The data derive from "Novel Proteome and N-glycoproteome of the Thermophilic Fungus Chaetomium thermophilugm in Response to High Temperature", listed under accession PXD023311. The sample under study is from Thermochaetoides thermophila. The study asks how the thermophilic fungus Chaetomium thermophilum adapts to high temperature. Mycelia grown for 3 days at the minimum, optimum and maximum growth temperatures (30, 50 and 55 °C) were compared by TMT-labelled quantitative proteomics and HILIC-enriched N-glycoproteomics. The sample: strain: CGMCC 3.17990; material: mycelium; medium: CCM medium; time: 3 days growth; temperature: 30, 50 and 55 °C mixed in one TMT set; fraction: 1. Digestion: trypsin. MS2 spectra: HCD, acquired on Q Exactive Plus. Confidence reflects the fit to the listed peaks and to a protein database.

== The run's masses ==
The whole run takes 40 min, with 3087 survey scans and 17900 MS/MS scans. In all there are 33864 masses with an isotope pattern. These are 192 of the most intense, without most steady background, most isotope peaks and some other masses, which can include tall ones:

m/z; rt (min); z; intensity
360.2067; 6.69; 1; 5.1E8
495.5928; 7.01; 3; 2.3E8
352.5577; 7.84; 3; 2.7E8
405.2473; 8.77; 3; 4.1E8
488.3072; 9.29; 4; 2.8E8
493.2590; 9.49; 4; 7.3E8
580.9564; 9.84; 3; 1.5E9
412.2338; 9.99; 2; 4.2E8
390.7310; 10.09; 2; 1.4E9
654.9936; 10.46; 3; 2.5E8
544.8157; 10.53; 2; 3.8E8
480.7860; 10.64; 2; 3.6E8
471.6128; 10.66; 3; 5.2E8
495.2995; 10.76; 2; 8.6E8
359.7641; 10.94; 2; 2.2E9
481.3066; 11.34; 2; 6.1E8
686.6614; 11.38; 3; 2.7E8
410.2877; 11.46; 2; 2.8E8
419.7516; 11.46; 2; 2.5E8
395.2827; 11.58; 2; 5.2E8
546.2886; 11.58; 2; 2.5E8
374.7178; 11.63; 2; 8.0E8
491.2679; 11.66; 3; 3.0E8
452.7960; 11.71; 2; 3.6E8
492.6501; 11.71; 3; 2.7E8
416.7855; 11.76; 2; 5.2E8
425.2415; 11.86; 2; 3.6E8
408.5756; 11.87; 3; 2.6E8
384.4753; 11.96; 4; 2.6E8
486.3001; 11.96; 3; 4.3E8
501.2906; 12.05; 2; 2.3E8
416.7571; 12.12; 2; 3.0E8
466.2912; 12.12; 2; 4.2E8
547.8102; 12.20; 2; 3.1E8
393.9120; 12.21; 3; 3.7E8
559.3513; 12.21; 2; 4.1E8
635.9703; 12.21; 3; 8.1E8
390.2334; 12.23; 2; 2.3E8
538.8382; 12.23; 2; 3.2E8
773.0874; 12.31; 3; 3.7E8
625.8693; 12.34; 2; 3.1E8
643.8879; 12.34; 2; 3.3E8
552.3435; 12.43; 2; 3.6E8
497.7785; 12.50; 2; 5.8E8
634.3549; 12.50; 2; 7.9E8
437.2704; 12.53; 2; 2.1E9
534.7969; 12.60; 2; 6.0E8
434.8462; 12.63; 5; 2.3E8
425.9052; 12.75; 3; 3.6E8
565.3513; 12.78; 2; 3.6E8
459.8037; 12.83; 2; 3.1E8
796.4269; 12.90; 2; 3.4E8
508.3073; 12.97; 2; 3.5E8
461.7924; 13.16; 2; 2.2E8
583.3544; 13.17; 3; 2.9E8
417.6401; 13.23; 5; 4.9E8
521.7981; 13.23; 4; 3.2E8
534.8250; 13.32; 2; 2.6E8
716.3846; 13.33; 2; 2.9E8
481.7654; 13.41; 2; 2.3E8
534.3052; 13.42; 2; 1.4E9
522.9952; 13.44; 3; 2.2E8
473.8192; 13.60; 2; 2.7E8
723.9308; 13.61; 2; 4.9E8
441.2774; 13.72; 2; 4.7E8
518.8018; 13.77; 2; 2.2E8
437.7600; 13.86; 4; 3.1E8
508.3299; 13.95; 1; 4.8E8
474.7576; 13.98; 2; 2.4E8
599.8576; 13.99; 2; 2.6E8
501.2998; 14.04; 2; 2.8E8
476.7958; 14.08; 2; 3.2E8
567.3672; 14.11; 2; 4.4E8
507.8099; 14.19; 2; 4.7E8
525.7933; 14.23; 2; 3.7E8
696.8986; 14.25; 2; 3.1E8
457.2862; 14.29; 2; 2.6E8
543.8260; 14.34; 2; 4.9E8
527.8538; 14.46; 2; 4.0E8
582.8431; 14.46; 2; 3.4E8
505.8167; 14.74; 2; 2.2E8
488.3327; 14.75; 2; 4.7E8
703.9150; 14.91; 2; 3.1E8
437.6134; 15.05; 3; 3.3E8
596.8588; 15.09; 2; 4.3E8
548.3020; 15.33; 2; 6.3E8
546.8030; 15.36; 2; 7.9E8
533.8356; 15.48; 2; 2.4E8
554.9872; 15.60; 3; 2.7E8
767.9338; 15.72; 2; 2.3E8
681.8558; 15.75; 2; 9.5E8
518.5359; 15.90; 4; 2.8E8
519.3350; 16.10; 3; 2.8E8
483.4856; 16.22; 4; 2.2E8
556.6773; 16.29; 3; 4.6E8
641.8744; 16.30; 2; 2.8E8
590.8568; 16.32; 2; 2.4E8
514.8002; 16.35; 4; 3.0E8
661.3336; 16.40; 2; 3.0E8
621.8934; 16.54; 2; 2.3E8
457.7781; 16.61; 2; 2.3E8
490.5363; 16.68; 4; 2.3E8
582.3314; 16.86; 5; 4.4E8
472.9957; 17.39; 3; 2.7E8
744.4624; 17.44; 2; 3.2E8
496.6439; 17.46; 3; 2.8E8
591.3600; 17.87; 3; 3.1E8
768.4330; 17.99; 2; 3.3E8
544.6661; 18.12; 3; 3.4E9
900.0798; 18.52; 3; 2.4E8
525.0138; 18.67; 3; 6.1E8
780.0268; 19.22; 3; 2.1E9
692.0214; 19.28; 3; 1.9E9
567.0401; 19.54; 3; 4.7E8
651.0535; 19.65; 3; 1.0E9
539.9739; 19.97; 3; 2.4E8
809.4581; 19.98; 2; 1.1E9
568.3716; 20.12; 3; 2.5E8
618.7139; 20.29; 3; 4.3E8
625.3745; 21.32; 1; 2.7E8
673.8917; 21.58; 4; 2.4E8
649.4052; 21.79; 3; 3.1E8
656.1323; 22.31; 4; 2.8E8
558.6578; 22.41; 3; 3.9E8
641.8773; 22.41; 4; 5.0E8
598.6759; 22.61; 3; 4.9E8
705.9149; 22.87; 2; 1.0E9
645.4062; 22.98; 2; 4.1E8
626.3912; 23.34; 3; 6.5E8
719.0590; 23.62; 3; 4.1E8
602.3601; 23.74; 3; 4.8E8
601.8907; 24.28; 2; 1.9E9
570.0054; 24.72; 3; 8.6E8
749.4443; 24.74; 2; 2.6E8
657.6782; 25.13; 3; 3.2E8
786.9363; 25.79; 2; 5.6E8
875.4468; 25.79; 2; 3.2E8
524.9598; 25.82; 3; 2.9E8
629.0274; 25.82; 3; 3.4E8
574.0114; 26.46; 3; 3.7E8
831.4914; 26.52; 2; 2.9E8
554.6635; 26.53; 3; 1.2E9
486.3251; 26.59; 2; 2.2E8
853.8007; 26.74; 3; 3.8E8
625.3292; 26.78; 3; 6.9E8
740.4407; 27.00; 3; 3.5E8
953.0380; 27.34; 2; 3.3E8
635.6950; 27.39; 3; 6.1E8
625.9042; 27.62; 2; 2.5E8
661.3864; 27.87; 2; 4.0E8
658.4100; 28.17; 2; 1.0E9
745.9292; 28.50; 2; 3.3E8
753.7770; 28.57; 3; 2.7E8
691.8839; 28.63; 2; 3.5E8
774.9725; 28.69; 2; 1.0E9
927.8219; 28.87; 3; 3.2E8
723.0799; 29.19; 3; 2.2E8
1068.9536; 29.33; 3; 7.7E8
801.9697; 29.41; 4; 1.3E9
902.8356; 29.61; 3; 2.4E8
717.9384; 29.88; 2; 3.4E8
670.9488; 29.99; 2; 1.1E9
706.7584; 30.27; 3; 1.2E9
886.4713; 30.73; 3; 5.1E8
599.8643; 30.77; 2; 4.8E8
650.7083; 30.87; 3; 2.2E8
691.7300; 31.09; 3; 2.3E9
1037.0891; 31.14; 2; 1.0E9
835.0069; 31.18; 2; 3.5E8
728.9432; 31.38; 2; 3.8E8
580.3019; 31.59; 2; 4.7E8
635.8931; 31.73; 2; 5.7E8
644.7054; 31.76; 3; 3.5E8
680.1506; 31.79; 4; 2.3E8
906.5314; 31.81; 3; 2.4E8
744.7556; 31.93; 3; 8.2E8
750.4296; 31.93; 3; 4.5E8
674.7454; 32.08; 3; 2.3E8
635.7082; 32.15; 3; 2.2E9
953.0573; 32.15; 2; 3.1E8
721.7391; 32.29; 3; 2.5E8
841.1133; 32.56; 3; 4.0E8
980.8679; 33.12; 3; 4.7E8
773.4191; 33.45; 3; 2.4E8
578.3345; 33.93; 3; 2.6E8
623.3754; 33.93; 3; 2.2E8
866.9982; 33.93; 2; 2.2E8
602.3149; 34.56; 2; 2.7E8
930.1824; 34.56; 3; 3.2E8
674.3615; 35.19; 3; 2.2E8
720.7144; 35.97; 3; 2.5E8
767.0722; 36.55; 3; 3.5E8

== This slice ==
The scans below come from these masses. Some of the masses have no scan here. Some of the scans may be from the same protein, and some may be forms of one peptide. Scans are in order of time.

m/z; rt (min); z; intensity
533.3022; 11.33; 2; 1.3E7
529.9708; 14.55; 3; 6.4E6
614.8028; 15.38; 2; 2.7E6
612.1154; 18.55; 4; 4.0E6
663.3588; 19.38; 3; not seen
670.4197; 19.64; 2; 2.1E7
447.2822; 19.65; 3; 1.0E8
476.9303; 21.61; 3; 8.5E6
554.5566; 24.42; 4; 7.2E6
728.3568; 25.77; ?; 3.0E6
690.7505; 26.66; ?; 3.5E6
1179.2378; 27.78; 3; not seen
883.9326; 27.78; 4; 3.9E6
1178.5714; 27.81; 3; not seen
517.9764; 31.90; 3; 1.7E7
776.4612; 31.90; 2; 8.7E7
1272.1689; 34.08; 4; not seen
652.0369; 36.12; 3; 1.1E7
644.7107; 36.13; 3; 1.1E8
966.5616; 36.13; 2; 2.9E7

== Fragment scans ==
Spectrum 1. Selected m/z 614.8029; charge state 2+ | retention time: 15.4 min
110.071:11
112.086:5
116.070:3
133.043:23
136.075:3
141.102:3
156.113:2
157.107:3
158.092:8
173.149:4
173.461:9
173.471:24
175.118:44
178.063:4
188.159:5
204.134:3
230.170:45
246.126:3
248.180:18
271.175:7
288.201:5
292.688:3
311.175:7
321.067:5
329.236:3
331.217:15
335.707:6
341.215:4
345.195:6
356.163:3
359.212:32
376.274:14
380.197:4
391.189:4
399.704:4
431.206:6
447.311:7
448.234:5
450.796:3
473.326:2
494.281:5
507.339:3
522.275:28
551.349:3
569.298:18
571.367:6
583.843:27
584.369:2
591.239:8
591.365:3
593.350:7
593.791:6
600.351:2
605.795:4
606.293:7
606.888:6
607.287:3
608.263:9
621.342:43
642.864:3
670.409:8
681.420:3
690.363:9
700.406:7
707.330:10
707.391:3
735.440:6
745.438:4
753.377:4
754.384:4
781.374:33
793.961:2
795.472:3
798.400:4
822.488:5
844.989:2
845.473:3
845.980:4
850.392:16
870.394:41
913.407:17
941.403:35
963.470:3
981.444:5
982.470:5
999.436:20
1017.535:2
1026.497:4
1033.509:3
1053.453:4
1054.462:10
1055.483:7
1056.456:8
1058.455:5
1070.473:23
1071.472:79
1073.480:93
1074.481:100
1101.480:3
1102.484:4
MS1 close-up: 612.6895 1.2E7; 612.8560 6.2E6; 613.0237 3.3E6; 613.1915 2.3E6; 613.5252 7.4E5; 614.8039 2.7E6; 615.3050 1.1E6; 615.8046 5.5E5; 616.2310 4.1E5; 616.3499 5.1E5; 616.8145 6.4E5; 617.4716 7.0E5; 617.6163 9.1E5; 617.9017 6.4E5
Matches: {"[TMT6plex]-EYVC[Carbamidomethyl]C[Carbamidomethyl]IR": "99%"}
From: H/ACA ribonucleoprotein complex subunit CBF5 (CBF5, G0SGK0, Chaetomium thermophilum)
Peak identities: y1 = 175.118; y2 = 288.201; y3 = 448.234; y4 = 608.263; y5 = 707.330; y6 = 870.394; b1 = 359.212; b2 = 522.275; b3 = 621.342; b4 = 781.374; b5 = 941.403; y1-H2O = 157.107; y1-NH3 = 158.092; y2-NH3 = 271.175; y3-NH3 = 431.206; y4-NH3 = 591.239; a1 = 331.217; a2 = 494.281; a3 = 593.350; a4 = 753.377; a5 = 913.407; prec-H2O^2 = 605.795; prec-NH3^2 = 606.293; imm(R-NH3) = 112.086; imm(C(cam)) = 133.043; imm(Y) = 136.075; cleaved tag = 230.170

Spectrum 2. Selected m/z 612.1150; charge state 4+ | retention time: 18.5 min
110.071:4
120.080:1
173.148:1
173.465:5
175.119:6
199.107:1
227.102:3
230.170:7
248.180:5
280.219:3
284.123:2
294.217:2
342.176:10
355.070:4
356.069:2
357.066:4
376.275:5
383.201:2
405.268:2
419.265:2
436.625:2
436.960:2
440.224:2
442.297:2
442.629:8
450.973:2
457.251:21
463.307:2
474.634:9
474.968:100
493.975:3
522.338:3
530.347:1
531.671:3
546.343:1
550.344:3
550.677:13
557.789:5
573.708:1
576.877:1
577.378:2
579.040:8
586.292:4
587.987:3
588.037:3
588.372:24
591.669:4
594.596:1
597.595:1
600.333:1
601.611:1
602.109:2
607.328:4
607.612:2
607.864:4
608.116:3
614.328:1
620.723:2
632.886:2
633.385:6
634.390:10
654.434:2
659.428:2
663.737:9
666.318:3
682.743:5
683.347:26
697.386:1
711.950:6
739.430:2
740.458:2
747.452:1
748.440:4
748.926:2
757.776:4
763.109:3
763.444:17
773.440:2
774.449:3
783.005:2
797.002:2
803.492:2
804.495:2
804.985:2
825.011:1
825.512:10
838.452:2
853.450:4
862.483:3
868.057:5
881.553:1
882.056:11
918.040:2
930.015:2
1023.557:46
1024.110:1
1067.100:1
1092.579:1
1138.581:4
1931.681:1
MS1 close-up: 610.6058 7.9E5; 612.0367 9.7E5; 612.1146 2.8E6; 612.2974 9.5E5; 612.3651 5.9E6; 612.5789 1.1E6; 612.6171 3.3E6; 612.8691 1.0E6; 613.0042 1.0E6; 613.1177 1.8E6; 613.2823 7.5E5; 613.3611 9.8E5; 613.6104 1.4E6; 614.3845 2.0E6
Matches: {"[TMT6plex]-K[TMT6plex]SYIK[TMT6plex]N[Deamidated]GLGLPEGPQR": "99%"}
From: Metalloendopeptidase-like protein (CTHT_0036690, G0S7K9, Chaetomium thermophilum)
Peak identities: y1 = 175.119; y4 = 457.251; y5 = 586.292; y6 = 683.347; y6^2 = 342.176; y8 = 853.450; y10 = 1023.557; y11 = 1138.581; y15^2 = 930.015; b1^2 = 294.217; b3^2 = 419.265; b5^2 = 654.434; b5^3 = 436.625; b6^2 = 711.950; b6^3 = 474.968; b7^2 = 740.458; b7^3 = 493.975; b8^2 = 797.002; b8^3 = 531.671; b9^2 = 825.512; b9^3 = 550.677; b10^2 = 882.056; b10^3 = 588.372; b11^3 = 620.723; b12^3 = 663.737; b13^3 = 682.743; b15^3 = 757.776; y3-NH3 = 383.201; y4-NH3 = 440.224; y6-NH3 = 666.318; prec-H2O^4 = 607.612; prec-NH3^4 = 607.864; internal PE-CO = 199.107; internal PE = 227.102; internal PEG = 284.123; cleaved tag = 230.170; b5^3+i = 436.960; prec-NH3^4+i = 608.116

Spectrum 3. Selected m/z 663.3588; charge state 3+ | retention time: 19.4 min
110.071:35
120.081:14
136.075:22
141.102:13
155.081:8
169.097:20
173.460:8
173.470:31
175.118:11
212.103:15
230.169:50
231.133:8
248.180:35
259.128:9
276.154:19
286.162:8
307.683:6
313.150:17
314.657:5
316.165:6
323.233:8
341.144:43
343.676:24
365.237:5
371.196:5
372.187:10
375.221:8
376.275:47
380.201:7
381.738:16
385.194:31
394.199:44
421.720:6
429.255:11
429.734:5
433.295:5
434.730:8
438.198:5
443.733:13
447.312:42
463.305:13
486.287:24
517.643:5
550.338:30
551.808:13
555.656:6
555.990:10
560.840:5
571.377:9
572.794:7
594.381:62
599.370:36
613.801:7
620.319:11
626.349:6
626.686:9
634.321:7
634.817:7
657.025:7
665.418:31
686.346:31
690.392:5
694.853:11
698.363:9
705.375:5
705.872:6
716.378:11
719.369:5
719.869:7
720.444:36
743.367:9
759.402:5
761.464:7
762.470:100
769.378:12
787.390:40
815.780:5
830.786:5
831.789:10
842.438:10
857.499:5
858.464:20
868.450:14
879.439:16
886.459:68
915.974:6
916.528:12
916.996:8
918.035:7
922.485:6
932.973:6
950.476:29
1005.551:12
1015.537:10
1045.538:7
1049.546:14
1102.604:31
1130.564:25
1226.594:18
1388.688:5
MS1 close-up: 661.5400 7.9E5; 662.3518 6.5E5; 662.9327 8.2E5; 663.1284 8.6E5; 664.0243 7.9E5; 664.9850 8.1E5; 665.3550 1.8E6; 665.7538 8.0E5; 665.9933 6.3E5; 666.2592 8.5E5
Matches: {"[TMT6plex]-FH[Carbamidomethyl]DTVPGGEPAFAK[TMT6plex]": "70%"}
From: H/ACA ribonucleoprotein complex subunit CBF5 (CBF5, G0SGK0, Chaetomium thermophilum), if the peptide is right
Peak identities: y1 = 376.275; y2 = 447.312; y3 = 594.381; y4 = 665.418; y5 = 762.470; y5^2 = 381.738; y8 = 1005.551; y9 = 1102.604; y9^2 = 551.808; b2^2 = 286.162; b3 = 686.346; b3^2 = 343.676; b4 = 787.390; b4^2 = 394.199; b5 = 886.459; b5^2 = 443.733; b9 = 1226.594; b9^2 = 613.801; b4-H2O = 769.378; b4-H2O^2 = 385.194; b5-H2O = 868.450; b5-H2O^2 = 434.730; a5 = 858.464; internal PA-CO = 141.102; internal PG = 155.081; internal PA = 169.097; internal PGG = 212.103; internal PAF = 316.165; internal PGGE = 341.144; internal PGGEP = 438.198; imm(H) = 110.071; imm(F) = 120.081; cleaved tag = 230.169

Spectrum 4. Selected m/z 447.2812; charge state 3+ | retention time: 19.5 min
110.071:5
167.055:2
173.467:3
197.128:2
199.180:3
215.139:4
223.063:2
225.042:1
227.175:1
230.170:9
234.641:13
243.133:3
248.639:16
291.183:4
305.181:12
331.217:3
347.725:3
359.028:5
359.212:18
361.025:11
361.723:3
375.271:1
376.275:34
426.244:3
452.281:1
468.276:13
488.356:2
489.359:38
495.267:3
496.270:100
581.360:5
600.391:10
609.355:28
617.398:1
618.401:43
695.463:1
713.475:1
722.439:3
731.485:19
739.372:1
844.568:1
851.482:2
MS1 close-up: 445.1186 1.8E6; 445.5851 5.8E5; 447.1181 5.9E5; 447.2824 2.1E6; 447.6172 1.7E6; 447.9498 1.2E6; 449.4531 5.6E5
Matches: {"[TMT6plex]-EHLLELK[TMT6plex]": "99%"}
From: Metalloendopeptidase-like protein (CTHT_0036690, G0S7K9, Chaetomium thermophilum)
Peak identities: y1 = 376.275; y2 = 489.359; y3 = 618.401; y4 = 731.485; y5 = 844.568; b1 = 359.212; b2 = 496.270; b2^2 = 248.639; b3 = 609.355; b3^2 = 305.181; b4 = 722.439; b4^2 = 361.723; b5 = 851.482; b5^2 = 426.244; y3-H2O = 600.391; y4-H2O = 713.475; a1 = 331.217; a2 = 468.276; a3 = 581.360; internal LL-CO = 199.180; internal LE-CO = 215.139; internal LL = 227.175; internal LE = 243.133; imm(H) = 110.071; cleaved tag = 230.170

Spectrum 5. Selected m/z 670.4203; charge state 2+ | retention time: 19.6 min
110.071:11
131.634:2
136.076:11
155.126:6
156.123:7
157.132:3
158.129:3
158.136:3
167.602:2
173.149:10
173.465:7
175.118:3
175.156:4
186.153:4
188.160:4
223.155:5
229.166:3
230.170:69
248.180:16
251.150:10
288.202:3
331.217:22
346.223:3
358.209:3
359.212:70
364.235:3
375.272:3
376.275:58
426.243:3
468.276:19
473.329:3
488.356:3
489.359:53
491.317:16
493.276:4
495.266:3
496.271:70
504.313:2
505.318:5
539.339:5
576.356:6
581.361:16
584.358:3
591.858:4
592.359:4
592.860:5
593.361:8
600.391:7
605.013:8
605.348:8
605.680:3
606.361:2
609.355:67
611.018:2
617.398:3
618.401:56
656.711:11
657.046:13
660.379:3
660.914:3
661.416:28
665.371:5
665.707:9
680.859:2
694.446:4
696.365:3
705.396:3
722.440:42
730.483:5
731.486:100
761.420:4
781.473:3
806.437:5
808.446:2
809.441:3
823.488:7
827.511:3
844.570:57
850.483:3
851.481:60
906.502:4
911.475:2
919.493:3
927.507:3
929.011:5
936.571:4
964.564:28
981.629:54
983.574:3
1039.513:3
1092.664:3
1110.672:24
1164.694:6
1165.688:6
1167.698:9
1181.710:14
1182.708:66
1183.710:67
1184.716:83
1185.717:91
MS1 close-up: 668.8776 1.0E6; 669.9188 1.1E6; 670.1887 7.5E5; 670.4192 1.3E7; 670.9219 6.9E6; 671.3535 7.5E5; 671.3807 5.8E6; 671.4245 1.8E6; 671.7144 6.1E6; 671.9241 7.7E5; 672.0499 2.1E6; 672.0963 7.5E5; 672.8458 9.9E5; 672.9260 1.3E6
The same neutral mass as scan 4, at another charge and at about the same time. The peaks in common include scan 4's b4, b5, b5^2, y1, y2, y3, y4 and y5.
Matches: {"[TMT6plex]-EHLLELK[TMT6plex]": "99%"}
From: Metalloendopeptidase-like protein (CTHT_0036690, G0S7K9, Chaetomium thermophilum)
Peak identities: y1 = 376.275; y2 = 489.359; y3 = 618.401; y4 = 731.486; y5 = 844.570; y6 = 981.629; y6^2 = 491.317; b1 = 359.212; b2 = 496.271; b3 = 609.355; b4 = 722.440; b5 = 851.481; b5^2 = 426.243; b6 = 964.564; y3-H2O = 600.391; a1 = 331.217; a2 = 468.276; a3 = 581.361; a4 = 694.446; a5 = 823.488; a6 = 936.571; prec-H2O^2 = 661.416; internal HL-CO = 223.155; internal HL = 251.150; internal HLL = 364.235; internal HLLE = 493.276; imm(H) = 110.071; cleaved tag = 230.170

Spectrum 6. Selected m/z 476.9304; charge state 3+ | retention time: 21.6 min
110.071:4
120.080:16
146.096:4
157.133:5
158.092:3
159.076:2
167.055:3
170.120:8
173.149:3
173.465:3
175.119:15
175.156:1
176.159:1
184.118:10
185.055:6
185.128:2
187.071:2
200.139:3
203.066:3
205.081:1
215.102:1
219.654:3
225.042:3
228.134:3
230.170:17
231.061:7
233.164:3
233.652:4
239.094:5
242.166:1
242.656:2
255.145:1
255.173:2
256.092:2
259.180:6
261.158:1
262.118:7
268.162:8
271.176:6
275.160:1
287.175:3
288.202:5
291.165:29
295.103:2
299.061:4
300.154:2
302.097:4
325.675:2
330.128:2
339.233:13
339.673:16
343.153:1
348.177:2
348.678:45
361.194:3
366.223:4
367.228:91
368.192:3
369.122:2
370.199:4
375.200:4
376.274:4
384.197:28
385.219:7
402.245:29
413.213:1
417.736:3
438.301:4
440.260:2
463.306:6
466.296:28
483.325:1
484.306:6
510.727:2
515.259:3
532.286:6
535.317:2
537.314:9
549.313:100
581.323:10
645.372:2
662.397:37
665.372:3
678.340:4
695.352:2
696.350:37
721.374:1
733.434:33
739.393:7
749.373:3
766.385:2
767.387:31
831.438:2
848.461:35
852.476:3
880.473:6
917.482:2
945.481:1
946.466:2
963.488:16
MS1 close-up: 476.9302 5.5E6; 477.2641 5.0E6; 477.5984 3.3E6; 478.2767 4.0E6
Matches: {"[TMT6plex]-HVN[Deamidated]DALFNLR": "99%"}
From: Metalloendopeptidase-like protein (CTHT_0036690, G0S7K9, Chaetomium thermophilum)
Peak identities: y1 = 175.119; y2 = 288.202; y3 = 402.245; y4 = 549.313; y4^2 = 275.160; y5 = 662.397; y6 = 733.434; y7 = 848.461; y8 = 963.488; b1 = 367.228; b1^2 = 184.118; b2 = 466.296; b2^2 = 233.652; b3 = 581.323; b3^2 = 291.165; b4 = 696.350; b4^2 = 348.678; b5 = 767.387; b5^2 = 384.197; b6 = 880.473; y1-NH3 = 158.092; y2-NH3 = 271.176; y3-NH3 = 385.219; y4-NH3 = 532.286; y5-NH3 = 645.372; y7-NH3 = 831.438; y8-H2O = 945.481; y8-NH3 = 946.466; b4-H2O = 678.340; b4-H2O^2 = 339.673; b5-H2O = 749.373; a1 = 339.233; a2 = 438.301; a5 = 739.393; a6 = 852.476; internal AL-CO = 157.133; internal DA-CO = 159.076; internal AL = 185.128; internal DA = 187.071; internal NL-CO = 200.139; internal N[Deamidated]D-CO = 203.066; internal VN[Deamidated] = 215.102; internal NL = 228.134; internal N[Deamidated]D = 231.061; internal LF-CO = 233.164; internal LF = 261.158; internal FN = 262.118; internal DAL = 300.154; internal N[Deamidated]DA = 302.097; internal VN[Deamidated]D = 330.128; internal LFN = 375.200; imm(H) = 110.071; imm(F) = 120.080; cleaved tag = 230.170

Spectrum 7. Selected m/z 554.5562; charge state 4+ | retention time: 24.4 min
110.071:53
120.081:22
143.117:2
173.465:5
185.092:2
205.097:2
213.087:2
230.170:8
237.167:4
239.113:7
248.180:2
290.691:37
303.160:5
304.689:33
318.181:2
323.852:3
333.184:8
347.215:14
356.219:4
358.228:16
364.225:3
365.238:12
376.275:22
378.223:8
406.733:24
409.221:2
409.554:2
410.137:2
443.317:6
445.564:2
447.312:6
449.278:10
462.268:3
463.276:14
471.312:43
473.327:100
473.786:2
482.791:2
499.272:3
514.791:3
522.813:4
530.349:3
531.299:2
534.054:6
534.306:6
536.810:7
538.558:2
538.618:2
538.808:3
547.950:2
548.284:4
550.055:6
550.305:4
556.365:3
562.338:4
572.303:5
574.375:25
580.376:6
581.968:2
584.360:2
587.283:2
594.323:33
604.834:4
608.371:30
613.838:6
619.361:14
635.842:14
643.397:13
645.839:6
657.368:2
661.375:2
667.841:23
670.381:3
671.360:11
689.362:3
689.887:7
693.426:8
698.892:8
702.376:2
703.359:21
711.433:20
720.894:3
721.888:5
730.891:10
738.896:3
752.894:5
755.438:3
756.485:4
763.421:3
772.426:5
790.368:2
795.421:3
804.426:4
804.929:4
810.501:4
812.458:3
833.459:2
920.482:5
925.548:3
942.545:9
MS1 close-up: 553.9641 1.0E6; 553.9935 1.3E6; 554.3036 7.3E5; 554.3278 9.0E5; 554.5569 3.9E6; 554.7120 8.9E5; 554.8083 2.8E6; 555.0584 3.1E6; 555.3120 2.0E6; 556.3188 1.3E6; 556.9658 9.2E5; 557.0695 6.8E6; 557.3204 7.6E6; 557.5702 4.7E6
Matches: {"[TMT6plex]-QLHFGLFDM[Oxidation]AVHTPK[TMT6plex]": "99%"}
From: Metalloendopeptidase-like protein (CTHT_0036690, G0S7K9, Chaetomium thermophilum)
Peak identities: y1 = 376.275; y2 = 473.327; y2^2 = 237.167; y3 = 574.375; y4 = 711.433; y4^2 = 356.219; y5 = 810.501; y7^2 = 514.791; y8^2 = 572.303; y9^2 = 645.839; y10^2 = 702.376; y11^2 = 730.891; y12^2 = 804.426; b1 = 358.228; b2 = 471.312; b3 = 608.371; b3^2 = 304.689; b4 = 755.438; b4^2 = 378.223; b5 = 812.458; b5^2 = 406.733; b6 = 925.548; b6^2 = 463.276; b7^2 = 536.810; b8^2 = 594.323; b9^2 = 667.841; b10^2 = 703.359; b11^2 = 752.894; b12^3 = 547.950; y3-H2O = 556.365; y4-H2O = 693.426; y4-H2O^2 = 347.215; y7-CH4SO^2 = 482.791; y9-CH4SO^2 = 613.838; y10-CH4SO^2 = 670.381; y11-CH4SO^2 = 698.892; y11-H2O^2 = 721.888; y12-CH4SO^2 = 772.426; a2 = 443.317; a3 = 580.376; prec-CH4SO^4 = 538.558; prec-H2O^4 = 550.055; prec-NH3^4 = 550.305; internal FG = 205.097; internal HT = 239.113; internal FGL = 318.181; internal AVHT = 409.221; internal FDM[Oxidation] = 410.137; imm(H) = 110.071; imm(F) = 120.081; cleaved tag = 230.170; prec-CH4SO^4+i = 538.808; b12^3+i = 548.284; y12^2+i = 804.929

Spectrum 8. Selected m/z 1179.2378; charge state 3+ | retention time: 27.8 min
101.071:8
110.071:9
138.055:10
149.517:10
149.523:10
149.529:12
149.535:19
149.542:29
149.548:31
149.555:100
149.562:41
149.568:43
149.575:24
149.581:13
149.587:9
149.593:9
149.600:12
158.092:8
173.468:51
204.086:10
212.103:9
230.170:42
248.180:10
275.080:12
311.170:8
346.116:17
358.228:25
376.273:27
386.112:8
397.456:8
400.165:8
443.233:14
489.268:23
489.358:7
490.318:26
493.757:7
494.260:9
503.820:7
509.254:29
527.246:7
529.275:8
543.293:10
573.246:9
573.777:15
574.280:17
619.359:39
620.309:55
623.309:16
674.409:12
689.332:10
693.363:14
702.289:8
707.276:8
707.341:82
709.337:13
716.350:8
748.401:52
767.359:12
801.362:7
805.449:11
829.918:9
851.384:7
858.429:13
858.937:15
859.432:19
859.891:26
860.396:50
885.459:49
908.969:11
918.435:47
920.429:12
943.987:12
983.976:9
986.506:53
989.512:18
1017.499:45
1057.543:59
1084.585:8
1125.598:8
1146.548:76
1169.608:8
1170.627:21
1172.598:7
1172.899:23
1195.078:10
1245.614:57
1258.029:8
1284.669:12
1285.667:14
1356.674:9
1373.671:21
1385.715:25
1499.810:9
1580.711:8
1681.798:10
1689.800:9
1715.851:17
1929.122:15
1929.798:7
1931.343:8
Matches: {"[TMT6plex]-QMMSPNVEVQC[Carbamidomethyl]NAVGC[Carbamidomethyl]ITNLATHEENK[TMT6plex] selected as M+3": "95%", "[TMT6plex]-QMMSPNVEVQC[Carbamidomethyl]N[Deamidated]AVGC[Carbamidomethyl]ITNLATHEENK[TMT6plex] selected as M+2": "5%"}
From: Vacuolar protein 8 (CTHT_0028960, G0S7V6, Chaetomium thermophilum)
Peak identities (first sequence): y1 = 376.273; y2 = 490.318; y3 = 619.359; y4 = 748.401; y5 = 885.459; y5^2 = 443.233; y6 = 986.506; y6^2 = 493.757; y7 = 1057.543; y7^2 = 529.275; y8 = 1170.627; y9 = 1284.669; y10 = 1385.715; y10^2 = 693.363; y12^2 = 829.918; y13 = 1715.851; y13^2 = 858.429; b1 = 358.228; b2 = 489.268; b3 = 620.309; b4 = 707.341; b6 = 918.435; b7 = 1017.499; b8 = 1146.548; b9 = 1245.614; b10 = 1373.671; b4-H2O = 689.332; a7 = 989.512; internal PN = 212.103; internal C[Carbamidomethyl]N = 275.080; internal PNV = 311.170; internal C[Carbamidomethyl]NA = 346.116; imm(Q) = 101.071; imm(H) = 110.071; cleaved tag = 230.170; y6^2+i = 494.260; y13^2+i = 858.937; y13^2+2i = 859.432; y9+i = 1285.667

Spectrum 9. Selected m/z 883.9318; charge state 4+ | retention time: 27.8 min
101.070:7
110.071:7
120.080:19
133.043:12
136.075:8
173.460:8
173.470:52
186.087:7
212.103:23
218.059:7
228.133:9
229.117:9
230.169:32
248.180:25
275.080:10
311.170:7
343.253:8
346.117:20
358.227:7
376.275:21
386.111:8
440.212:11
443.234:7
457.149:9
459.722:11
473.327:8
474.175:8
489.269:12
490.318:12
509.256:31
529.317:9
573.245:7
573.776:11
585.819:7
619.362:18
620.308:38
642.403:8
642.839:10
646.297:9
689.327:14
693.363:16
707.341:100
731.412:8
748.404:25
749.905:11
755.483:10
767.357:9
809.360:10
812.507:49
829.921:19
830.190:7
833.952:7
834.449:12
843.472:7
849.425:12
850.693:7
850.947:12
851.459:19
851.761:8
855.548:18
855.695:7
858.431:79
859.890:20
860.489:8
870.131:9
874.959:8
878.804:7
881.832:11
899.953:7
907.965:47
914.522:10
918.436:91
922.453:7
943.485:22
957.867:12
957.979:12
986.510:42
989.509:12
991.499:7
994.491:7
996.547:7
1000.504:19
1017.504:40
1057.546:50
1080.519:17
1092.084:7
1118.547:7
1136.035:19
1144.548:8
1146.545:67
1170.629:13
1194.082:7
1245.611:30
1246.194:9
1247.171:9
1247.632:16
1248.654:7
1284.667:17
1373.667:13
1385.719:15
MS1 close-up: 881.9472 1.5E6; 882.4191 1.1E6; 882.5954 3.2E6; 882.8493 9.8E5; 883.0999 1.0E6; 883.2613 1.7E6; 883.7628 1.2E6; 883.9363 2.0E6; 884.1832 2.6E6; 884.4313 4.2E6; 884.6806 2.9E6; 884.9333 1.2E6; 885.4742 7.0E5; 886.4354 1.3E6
Matches: {"[TMT6plex]-QMMSPNVEVQC[Carbamidomethyl]NAVGC[Carbamidomethyl]ITNLATHEENK[TMT6plex]": "99%"}
From: Vacuolar protein 8 (CTHT_0028960, G0S7V6, Chaetomium thermophilum)
Peak identities: y1 = 376.275; y2 = 490.318; y3 = 619.362; y4 = 748.404; y5^2 = 443.234; y6 = 986.510; y7 = 1057.546; y8 = 1170.629; y8^2 = 585.819; y9 = 1284.667; y9^2 = 642.839; y10 = 1385.719; y10^2 = 693.363; y11^2 = 749.905; y12^2 = 829.921; y13^2 = 858.431; y14^2 = 907.965; y15^2 = 943.485; y16^2 = 1000.504; y17^2 = 1080.519; y18^2 = 1144.548; y19^2 = 1194.082; b1 = 358.227; b2 = 489.269; b3 = 620.308; b4 = 707.341; b6 = 918.436; b7 = 1017.504; b8 = 1146.545; b9 = 1245.611; b10 = 1373.667; y13-H2O^2 = 849.425; y16-H2O^2 = 991.499; y18-NH3^2 = 1136.035; b4-H2O = 689.327; a7 = 989.509; a8 = 1118.547; internal NA = 186.087; internal PN = 212.103; internal GC[Carbamidomethyl] = 218.059; internal VQ = 228.133; internal VE = 229.117; internal C[Carbamidomethyl]N = 275.080; internal PNV = 311.170; internal C[Carbamidomethyl]NA = 346.117; internal PNVE = 440.212; internal QC[Carbamidomethyl]NA = 474.175; imm(Q) = 101.070; imm(H) = 110.071; imm(C(cam)) = 133.043; cleaved tag = 230.169

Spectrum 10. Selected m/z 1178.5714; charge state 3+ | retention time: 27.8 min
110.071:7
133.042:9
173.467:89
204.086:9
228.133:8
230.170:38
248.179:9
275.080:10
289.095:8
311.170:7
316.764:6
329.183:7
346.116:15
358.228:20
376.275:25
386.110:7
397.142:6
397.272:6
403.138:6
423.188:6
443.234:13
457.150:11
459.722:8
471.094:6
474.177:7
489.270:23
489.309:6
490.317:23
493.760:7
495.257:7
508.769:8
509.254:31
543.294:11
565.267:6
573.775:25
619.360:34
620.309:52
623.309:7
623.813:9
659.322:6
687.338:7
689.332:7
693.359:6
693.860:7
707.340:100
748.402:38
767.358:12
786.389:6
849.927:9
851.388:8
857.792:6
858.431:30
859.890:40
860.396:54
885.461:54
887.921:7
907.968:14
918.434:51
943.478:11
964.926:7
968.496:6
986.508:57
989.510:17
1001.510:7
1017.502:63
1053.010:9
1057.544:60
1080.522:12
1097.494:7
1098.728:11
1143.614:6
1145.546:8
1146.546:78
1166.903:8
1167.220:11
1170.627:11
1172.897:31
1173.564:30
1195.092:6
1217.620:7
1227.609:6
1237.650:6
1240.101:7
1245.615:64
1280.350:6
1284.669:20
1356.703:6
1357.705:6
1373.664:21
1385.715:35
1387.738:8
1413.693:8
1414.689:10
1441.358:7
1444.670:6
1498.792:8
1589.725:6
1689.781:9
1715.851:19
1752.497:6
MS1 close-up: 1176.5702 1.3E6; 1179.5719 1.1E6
Matches: {"[TMT6plex]-QMMSPNVEVQC[Carbamidomethyl]NAVGC[Carbamidomethyl]ITNLATHEENK[TMT6plex] selected as M+1": "99%"}
From: Vacuolar protein 8 (CTHT_0028960, G0S7V6, Chaetomium thermophilum)
Peak identities: y1 = 376.275; y2 = 490.317; y3 = 619.360; y4 = 748.402; y5 = 885.461; y5^2 = 443.234; y6 = 986.508; y6^2 = 493.760; y7 = 1057.544; y8 = 1170.627; y9 = 1284.669; y10 = 1385.715; y10^2 = 693.359; y11 = 1498.792; y13 = 1715.851; y13^2 = 858.431; y14^2 = 907.968; y15^2 = 943.478; y17^2 = 1080.522; y23^2 = 1413.693; b1 = 358.228; b2 = 489.270; b3 = 620.309; b4 = 707.340; b6 = 918.434; b7 = 1017.502; b8 = 1146.546; b9 = 1245.615; b10 = 1373.664; y6-H2O = 968.496; b4-H2O = 689.332; b5-H2O = 786.389; b9-H2O = 1227.609; a7 = 989.510; a9 = 1217.620; internal VQ = 228.133; internal C[Carbamidomethyl]N = 275.080; internal QC[Carbamidomethyl] = 289.095; internal PNV = 311.170; internal ITN = 329.183; internal C[Carbamidomethyl]NA = 346.116; internal QC[Carbamidomethyl]N = 403.138; internal QC[Carbamidomethyl]NA = 474.177; imm(H) = 110.071; imm(C(cam)) = 133.042; cleaved tag = 230.170; y10^2+i = 693.860

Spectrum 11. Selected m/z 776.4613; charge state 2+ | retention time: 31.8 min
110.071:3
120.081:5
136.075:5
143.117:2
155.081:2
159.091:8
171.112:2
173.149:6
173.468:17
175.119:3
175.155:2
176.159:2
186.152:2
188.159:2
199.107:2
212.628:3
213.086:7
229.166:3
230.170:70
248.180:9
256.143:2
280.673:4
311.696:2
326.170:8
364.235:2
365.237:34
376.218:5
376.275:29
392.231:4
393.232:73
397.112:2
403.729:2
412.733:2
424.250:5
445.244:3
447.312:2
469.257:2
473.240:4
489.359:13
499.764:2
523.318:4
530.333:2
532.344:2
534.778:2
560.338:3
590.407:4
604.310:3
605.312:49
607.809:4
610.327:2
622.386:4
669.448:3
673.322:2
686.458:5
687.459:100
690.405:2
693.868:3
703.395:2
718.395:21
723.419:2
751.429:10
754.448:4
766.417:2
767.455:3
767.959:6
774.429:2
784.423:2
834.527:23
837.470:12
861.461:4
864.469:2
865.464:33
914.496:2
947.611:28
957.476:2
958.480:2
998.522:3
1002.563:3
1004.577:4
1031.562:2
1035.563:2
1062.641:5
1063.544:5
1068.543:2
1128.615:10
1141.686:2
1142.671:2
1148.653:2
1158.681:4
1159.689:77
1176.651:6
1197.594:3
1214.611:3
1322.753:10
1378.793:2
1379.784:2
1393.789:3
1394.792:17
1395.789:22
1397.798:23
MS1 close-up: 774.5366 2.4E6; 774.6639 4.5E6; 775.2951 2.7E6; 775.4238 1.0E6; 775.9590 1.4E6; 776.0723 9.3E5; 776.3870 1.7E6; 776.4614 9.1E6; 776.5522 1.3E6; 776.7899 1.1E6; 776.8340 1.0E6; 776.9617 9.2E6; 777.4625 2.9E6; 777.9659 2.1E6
Matches: {"[TMT6plex]-YPDLFPTLK[TMT6plex]": "99%"}
From: Metalloendopeptidase-like protein (CTHT_0036690, G0S7K9, Chaetomium thermophilum)
Peak identities: y1 = 376.275; y2 = 489.359; y3 = 590.407; y4 = 687.459; y5 = 834.527; y6 = 947.611; y7 = 1062.641; y8 = 1159.689; b1 = 393.232; b3 = 605.312; b4 = 718.395; b5 = 865.464; b8 = 1176.651; y4-H2O = 669.448; y8-H2O = 1141.686; y8-NH3 = 1142.671; a1 = 365.237; a4 = 690.405; a5 = 837.470; a8 = 1148.653; prec-H2O^2 = 767.455; internal PT-CO = 171.112; internal PT = 199.107; internal PD = 213.086; internal PDL = 326.170; internal PDLF = 473.240; imm(F) = 120.081; imm(Y) = 136.075; cleaved tag = 230.170; prec-H2O^2+i = 767.959

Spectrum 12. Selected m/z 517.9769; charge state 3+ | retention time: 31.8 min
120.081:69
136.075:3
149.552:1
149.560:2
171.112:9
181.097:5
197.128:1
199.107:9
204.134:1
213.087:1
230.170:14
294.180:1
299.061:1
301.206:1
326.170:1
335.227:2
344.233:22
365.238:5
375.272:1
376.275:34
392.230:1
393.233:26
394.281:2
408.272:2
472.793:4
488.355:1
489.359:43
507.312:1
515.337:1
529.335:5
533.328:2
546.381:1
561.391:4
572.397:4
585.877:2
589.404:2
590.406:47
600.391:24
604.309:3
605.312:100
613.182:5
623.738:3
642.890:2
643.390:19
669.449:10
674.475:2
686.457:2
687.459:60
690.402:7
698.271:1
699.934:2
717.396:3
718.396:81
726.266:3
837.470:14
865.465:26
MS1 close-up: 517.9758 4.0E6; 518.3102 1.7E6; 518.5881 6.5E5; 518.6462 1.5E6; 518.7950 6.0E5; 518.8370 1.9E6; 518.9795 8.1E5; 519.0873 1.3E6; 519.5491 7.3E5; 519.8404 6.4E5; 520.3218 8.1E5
The same neutral mass as scan 11, at another charge and at about the same time. Shared peaks include that scan's b1, b3, b4, b5, y1, y2, y3 and y4.
Matches: {"[TMT6plex]-YPDLFPTLK[TMT6plex]": "99%"}
From: Metalloendopeptidase-like protein (CTHT_0036690, G0S7K9, Chaetomium thermophilum)
Peak identities: y1 = 376.275; y2 = 489.359; y3 = 590.406; y4 = 687.459; y4^2 = 344.233; b1 = 393.233; b3 = 605.312; b4 = 718.396; b5 = 865.465; y3-H2O = 572.397; y4-H2O = 669.449; y4-H2O^2 = 335.227; a1 = 365.238; a4 = 690.402; a5 = 837.470; internal PT-CO = 171.112; internal PT-H2O = 181.097; internal PT = 199.107; internal PD = 213.087; internal PDL = 326.170; imm(F) = 120.081; imm(Y) = 136.075; cleaved tag = 230.170

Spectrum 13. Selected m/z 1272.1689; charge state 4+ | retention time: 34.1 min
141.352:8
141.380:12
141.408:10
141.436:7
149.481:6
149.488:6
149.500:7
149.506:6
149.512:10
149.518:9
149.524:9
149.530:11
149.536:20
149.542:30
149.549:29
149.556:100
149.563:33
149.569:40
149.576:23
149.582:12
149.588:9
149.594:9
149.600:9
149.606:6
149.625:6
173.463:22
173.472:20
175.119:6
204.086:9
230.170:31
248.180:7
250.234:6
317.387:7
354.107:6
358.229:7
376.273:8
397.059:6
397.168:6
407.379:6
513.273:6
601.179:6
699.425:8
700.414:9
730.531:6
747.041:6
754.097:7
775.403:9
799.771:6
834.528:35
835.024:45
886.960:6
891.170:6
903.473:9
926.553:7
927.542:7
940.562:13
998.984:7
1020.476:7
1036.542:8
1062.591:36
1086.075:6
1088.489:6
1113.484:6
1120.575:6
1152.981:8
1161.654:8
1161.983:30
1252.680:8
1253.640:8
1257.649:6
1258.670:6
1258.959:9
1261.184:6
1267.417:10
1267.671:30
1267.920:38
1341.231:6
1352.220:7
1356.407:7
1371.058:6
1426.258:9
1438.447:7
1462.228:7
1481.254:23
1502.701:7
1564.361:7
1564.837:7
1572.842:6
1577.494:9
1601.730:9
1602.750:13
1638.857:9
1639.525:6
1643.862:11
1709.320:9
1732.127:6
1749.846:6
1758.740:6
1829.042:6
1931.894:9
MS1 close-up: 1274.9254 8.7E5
Matches: {"[TMT6plex]-QLLDNLVATIK[TMT6plex]PDEDPASATFESVLK[TMT6plex]PQIEDEN[Deamidated]QASLSNR selected as M+1": "30%", "[TMT6plex]-QLLDNLVATIK[TMT6plex]PDEDPASATFESVLK[TMT6plex]PQ[Deamidated]IEDENQASLSNR selected as M+1": "5%"}
From: Metalloendopeptidase-like protein (CTHT_0036690, G0S7K9, Chaetomium thermophilum), if the peptide is right
Peak identities (first sequence): y1 = 175.119; y7 = 775.403; y14 = 1601.730; y16^2 = 1036.542; y17^2 = 1086.075; y25^2 = 1481.254; y29^2 = 1709.320; y30^3 = 1258.959; b1 = 358.229; b4 = 699.425; b6 = 926.553; b11^2 = 834.528; b13^2 = 940.562; b15^2 = 1062.591; b26^3 = 1161.983; y18-H2O^2 = 1120.575; b21-NH3^2 = 1341.231; prec-H2O^4 = 1267.417; cleaved tag = 230.170; b11^2+i = 835.024; prec-H2O^4+i = 1267.671; prec-H2O^4+2i = 1267.920

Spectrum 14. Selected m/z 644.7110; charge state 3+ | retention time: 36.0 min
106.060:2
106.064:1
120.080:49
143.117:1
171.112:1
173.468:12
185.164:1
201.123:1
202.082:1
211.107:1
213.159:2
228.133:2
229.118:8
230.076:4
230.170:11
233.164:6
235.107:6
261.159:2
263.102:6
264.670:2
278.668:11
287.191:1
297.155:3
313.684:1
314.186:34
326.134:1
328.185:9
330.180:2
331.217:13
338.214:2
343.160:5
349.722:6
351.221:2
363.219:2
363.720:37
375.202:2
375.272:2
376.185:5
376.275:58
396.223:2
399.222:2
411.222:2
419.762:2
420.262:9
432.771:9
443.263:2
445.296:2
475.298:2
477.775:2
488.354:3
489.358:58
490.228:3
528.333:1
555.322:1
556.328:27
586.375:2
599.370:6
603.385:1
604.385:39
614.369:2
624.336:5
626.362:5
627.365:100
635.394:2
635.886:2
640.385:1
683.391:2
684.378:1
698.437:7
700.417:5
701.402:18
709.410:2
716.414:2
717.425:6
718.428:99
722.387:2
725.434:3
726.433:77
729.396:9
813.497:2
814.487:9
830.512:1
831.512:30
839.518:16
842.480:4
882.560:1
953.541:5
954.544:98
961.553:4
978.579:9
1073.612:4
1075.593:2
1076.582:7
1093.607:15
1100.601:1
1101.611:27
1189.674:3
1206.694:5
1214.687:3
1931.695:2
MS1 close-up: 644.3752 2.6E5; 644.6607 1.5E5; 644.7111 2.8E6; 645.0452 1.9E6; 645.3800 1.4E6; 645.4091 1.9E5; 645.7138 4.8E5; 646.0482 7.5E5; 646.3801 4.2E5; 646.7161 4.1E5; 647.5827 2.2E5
Matches: {"[TMT6plex]-TPQAVLDFLNDLK[TMT6plex]": "99%"}
From: Metalloendopeptidase-like protein (CTHT_0036690, G0S7K9, Chaetomium thermophilum)
Peak identities: y1 = 376.275; y2 = 489.358; y3 = 604.385; y4 = 718.428; y5 = 831.512; y6 = 978.579; y7 = 1093.607; y8 = 1206.694; b1 = 331.217; b3 = 556.328; b4 = 627.365; b5 = 726.433; b6 = 839.518; b7 = 954.544; b8 = 1101.611; b9 = 1214.687; y3-H2O = 586.375; y4-H2O = 700.417; y4-NH3 = 701.402; y5-H2O = 813.497; y5-NH3 = 814.487; y6-NH3 = 961.553; y7-H2O = 1075.593; y7-NH3 = 1076.582; y8-NH3 = 1189.674; b5-NH3 = 709.410; a3 = 528.333; a4 = 599.370; a5 = 698.437; a8 = 1073.612; internal AV-CO = 143.117; internal AV = 171.112; internal VL-CO = 185.164; internal LD-CO = 201.123; internal ND-CO = 202.082; internal VL = 213.159; internal LN = 228.133; internal LD = 229.118; internal ND = 230.076; internal FL-CO = 233.164; internal DF-CO = 235.107; internal FL = 261.159; internal DF = 263.102; internal PQA = 297.155; internal VLD = 328.185; internal LND = 343.160; internal FLN = 375.202; internal LDF = 376.185; internal PQAV = 396.223; internal AVLD = 399.222; internal DFLN = 490.228; internal PQAVLD = 624.336; imm(F) = 120.080; cleaved tag = 230.170

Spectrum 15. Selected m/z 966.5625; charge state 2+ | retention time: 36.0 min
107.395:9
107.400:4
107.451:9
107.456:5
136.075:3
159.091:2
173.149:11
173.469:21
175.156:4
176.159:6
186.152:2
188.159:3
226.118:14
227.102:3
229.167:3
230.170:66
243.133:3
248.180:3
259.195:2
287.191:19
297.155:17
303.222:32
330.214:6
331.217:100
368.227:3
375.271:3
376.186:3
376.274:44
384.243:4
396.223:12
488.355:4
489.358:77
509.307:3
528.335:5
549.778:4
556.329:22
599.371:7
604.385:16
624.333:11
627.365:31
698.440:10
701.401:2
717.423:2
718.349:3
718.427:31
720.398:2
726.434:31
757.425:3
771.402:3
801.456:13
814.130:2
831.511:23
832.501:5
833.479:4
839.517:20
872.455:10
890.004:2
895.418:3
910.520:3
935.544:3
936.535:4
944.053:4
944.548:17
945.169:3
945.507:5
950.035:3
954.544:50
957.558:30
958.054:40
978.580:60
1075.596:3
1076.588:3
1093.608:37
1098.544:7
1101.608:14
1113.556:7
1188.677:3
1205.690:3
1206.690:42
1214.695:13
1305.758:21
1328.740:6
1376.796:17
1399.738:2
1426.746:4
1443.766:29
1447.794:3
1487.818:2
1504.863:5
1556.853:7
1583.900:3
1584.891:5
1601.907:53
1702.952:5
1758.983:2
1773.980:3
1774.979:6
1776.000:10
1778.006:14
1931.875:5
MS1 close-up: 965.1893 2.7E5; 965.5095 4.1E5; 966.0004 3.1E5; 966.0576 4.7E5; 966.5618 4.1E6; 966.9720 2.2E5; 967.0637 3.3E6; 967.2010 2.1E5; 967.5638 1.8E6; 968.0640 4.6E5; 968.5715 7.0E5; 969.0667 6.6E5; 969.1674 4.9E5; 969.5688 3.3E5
Same neutral mass as scan 14, in a different charge state and at about the same time. Recurring here: that scan's y1, y2, y3, y4, y5, y6, y7 and y8.
Matches: {"[TMT6plex]-TPQAVLDFLNDLK[TMT6plex]": "99%"}
From: Metalloendopeptidase-like protein (CTHT_0036690, G0S7K9, Chaetomium thermophilum)
Peak identities: y1 = 376.274; y2 = 489.358; y3 = 604.385; y4 = 718.427; y5 = 831.511; y6 = 978.580; y7 = 1093.608; y8 = 1206.690; y9 = 1305.758; y10 = 1376.796; y11 = 1504.863; y12 = 1601.907; y12^2 = 801.456; b1 = 331.217; b3 = 556.329; b4 = 627.365; b5 = 726.434; b6 = 839.517; b7 = 954.544; b8 = 1101.608; b9 = 1214.695; b10 = 1328.740; b11 = 1443.766; b12 = 1556.853; y4-NH3 = 701.401; y7-H2O = 1075.596; y7-NH3 = 1076.588; y8-H2O = 1188.677; y11-NH3 = 1487.818; y12-H2O = 1583.900; y12-NH3 = 1584.891; b7-H2O = 936.535; b11-NH3 = 1426.746; a1 = 303.222; a3 = 528.335; a4 = 599.371; a5 = 698.440; prec-H2O^2 = 957.558; prec-NH3^2 = 958.054; internal PQ = 226.118; internal PQA = 297.155; internal LDF = 376.186; internal PQAV = 396.223; internal PQAVL = 509.307; internal PQAVLD = 624.333; cleaved tag = 230.170

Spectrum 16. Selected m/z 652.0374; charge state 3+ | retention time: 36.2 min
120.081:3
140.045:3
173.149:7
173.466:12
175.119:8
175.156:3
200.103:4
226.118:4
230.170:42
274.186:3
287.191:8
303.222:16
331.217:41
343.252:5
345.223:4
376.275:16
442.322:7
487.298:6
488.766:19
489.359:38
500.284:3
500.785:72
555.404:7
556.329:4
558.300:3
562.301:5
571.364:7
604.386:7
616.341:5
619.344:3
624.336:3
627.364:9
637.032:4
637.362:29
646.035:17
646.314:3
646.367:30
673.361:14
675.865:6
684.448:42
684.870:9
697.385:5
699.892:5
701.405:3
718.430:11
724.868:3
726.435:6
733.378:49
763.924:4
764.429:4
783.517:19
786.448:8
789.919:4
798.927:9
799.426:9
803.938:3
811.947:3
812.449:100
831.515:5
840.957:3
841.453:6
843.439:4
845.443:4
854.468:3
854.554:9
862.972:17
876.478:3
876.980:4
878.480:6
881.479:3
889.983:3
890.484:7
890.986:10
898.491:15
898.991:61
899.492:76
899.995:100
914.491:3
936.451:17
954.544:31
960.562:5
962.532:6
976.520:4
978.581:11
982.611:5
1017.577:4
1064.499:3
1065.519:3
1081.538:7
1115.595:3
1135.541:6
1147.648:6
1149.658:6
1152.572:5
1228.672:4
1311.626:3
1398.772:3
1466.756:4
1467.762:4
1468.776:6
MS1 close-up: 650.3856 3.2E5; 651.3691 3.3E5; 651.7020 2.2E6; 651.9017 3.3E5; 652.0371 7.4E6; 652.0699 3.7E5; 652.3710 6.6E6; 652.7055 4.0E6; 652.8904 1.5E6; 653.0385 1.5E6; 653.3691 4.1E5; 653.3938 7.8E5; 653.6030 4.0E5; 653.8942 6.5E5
Compared with scan 14, this peptide measures about 21.98 Da heavier. Recurring here: scan 14's b4, b5, y1, y2, y3, y4, y5 and y6. Moved by the same mass: that scan's b7 to 976.520, y7 to 1115.595, y8 to 1228.672.
Matches: {"[TMT6plex]-TPQAVLDFLNDLK[TMT6plex], carrying a sodium ion in place of a proton (+21.982 Da) at an undetermined site": "90%"}
From: Metalloendopeptidase-like protein (CTHT_0036690, G0S7K9, Chaetomium thermophilum)
Peak identities: y1 = 376.275; y2 = 489.359; y3 = 604.386; y4 = 718.430; y5 = 831.515; y6 = 978.581; y7 = 1115.595; y7^2 = 558.300; y8 = 1228.672; y10 = 1398.772; y10^2 = 699.892; y11^2 = 763.924; y12^2 = 812.449; b1 = 331.217; b3 = 556.329; b4 = 627.364; b5 = 726.435; b7 = 976.520; y4-NH3 = 701.405; y6-H2O = 960.562; y12-NH3^2 = 803.938; a1 = 303.222; prec-H2O^3 = 646.035; prec-NH3^3 = 646.367; internal PQAVLD[Cation:Na] = 646.314; imm(F) = 120.081; cleaved tag = 230.170; y11^2+i = 764.429

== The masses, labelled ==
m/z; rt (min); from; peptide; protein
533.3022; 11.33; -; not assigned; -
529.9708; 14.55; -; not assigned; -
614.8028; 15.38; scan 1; [TMT6plex]-EYVC[Carbamidomethyl]C[Carbamidomethyl]IR; CBF5
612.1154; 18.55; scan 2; [TMT6plex]-K[TMT6plex]SYIK[TMT6plex]N[Deamidated]GLGLPEGPQR; Metalloendopeptidase-like protein (G0S7K9)
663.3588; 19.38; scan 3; [TMT6plex]-FH[Carbamidomethyl]DTVPGGEPAFAK[TMT6plex] (uncertain); CBF5, if the peptide is right
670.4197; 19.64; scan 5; [TMT6plex]-EHLLELK[TMT6plex]; Metalloendopeptidase-like protein (G0S7K9)
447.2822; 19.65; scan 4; [TMT6plex]-EHLLELK[TMT6plex]; Metalloendopeptidase-like protein (G0S7K9)
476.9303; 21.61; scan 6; [TMT6plex]-HVN[Deamidated]DALFNLR; Metalloendopeptidase-like protein (G0S7K9)
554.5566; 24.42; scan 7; [TMT6plex]-QLHFGLFDM[Oxidation]AVHTPK[TMT6plex]; Metalloendopeptidase-like protein (G0S7K9)
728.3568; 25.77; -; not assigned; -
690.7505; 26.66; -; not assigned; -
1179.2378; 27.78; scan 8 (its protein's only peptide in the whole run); [TMT6plex]-QMMSPNVEVQC[Carbamidomethyl]NAVGC[Carbamidomethyl]ITNLATHEENK[TMT6plex] selected as M+3; Vacuolar protein 8 (G0S7V6) (rests on one peptide)
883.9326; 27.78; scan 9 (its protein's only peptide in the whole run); [TMT6plex]-QMMSPNVEVQC[Carbamidomethyl]NAVGC[Carbamidomethyl]ITNLATHEENK[TMT6plex]; Vacuolar protein 8 (G0S7V6) (rests on one peptide)
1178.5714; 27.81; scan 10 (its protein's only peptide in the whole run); [TMT6plex]-QMMSPNVEVQC[Carbamidomethyl]NAVGC[Carbamidomethyl]ITNLATHEENK[TMT6plex] selected as M+1; Vacuolar protein 8 (G0S7V6) (rests on one peptide)
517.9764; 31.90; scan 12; [TMT6plex]-YPDLFPTLK[TMT6plex]; Metalloendopeptidase-like protein (G0S7K9)
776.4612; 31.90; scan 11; [TMT6plex]-YPDLFPTLK[TMT6plex]; Metalloendopeptidase-like protein (G0S7K9)
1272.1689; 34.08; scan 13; [TMT6plex]-QLLDNLVATIK[TMT6plex]PDEDPASATFESVLK[TMT6plex]PQIEDEN[Deamidated]QASLSNR selected as M+1 (only a guess); Metalloendopeptidase-like protein (G0S7K9), if the peptide is right
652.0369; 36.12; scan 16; [TMT6plex]-TPQAVLDFLNDLK[TMT6plex], carrying a sodium ion in place of a proton (+21.982 Da) at an undetermined site; Metalloendopeptidase-like protein (G0S7K9)
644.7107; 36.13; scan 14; [TMT6plex]-TPQAVLDFLNDLK[TMT6plex]; Metalloendopeptidase-like protein (G0S7K9)
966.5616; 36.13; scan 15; [TMT6plex]-TPQAVLDFLNDLK[TMT6plex]; Metalloendopeptidase-like protein (G0S7K9)

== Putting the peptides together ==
- Scans 2, 4, 5, 6, 7, 11, 12, 14, 15 and 16: 6 peptides of Metalloendopeptidase-like protein (CTHT_0036690, G0S7K9, Chaetomium thermophilum). These scans cover residues 160-175, 238-246, 303-315, 327-333 and 575-599 of its 722 residues. Scan 13 may belong here too.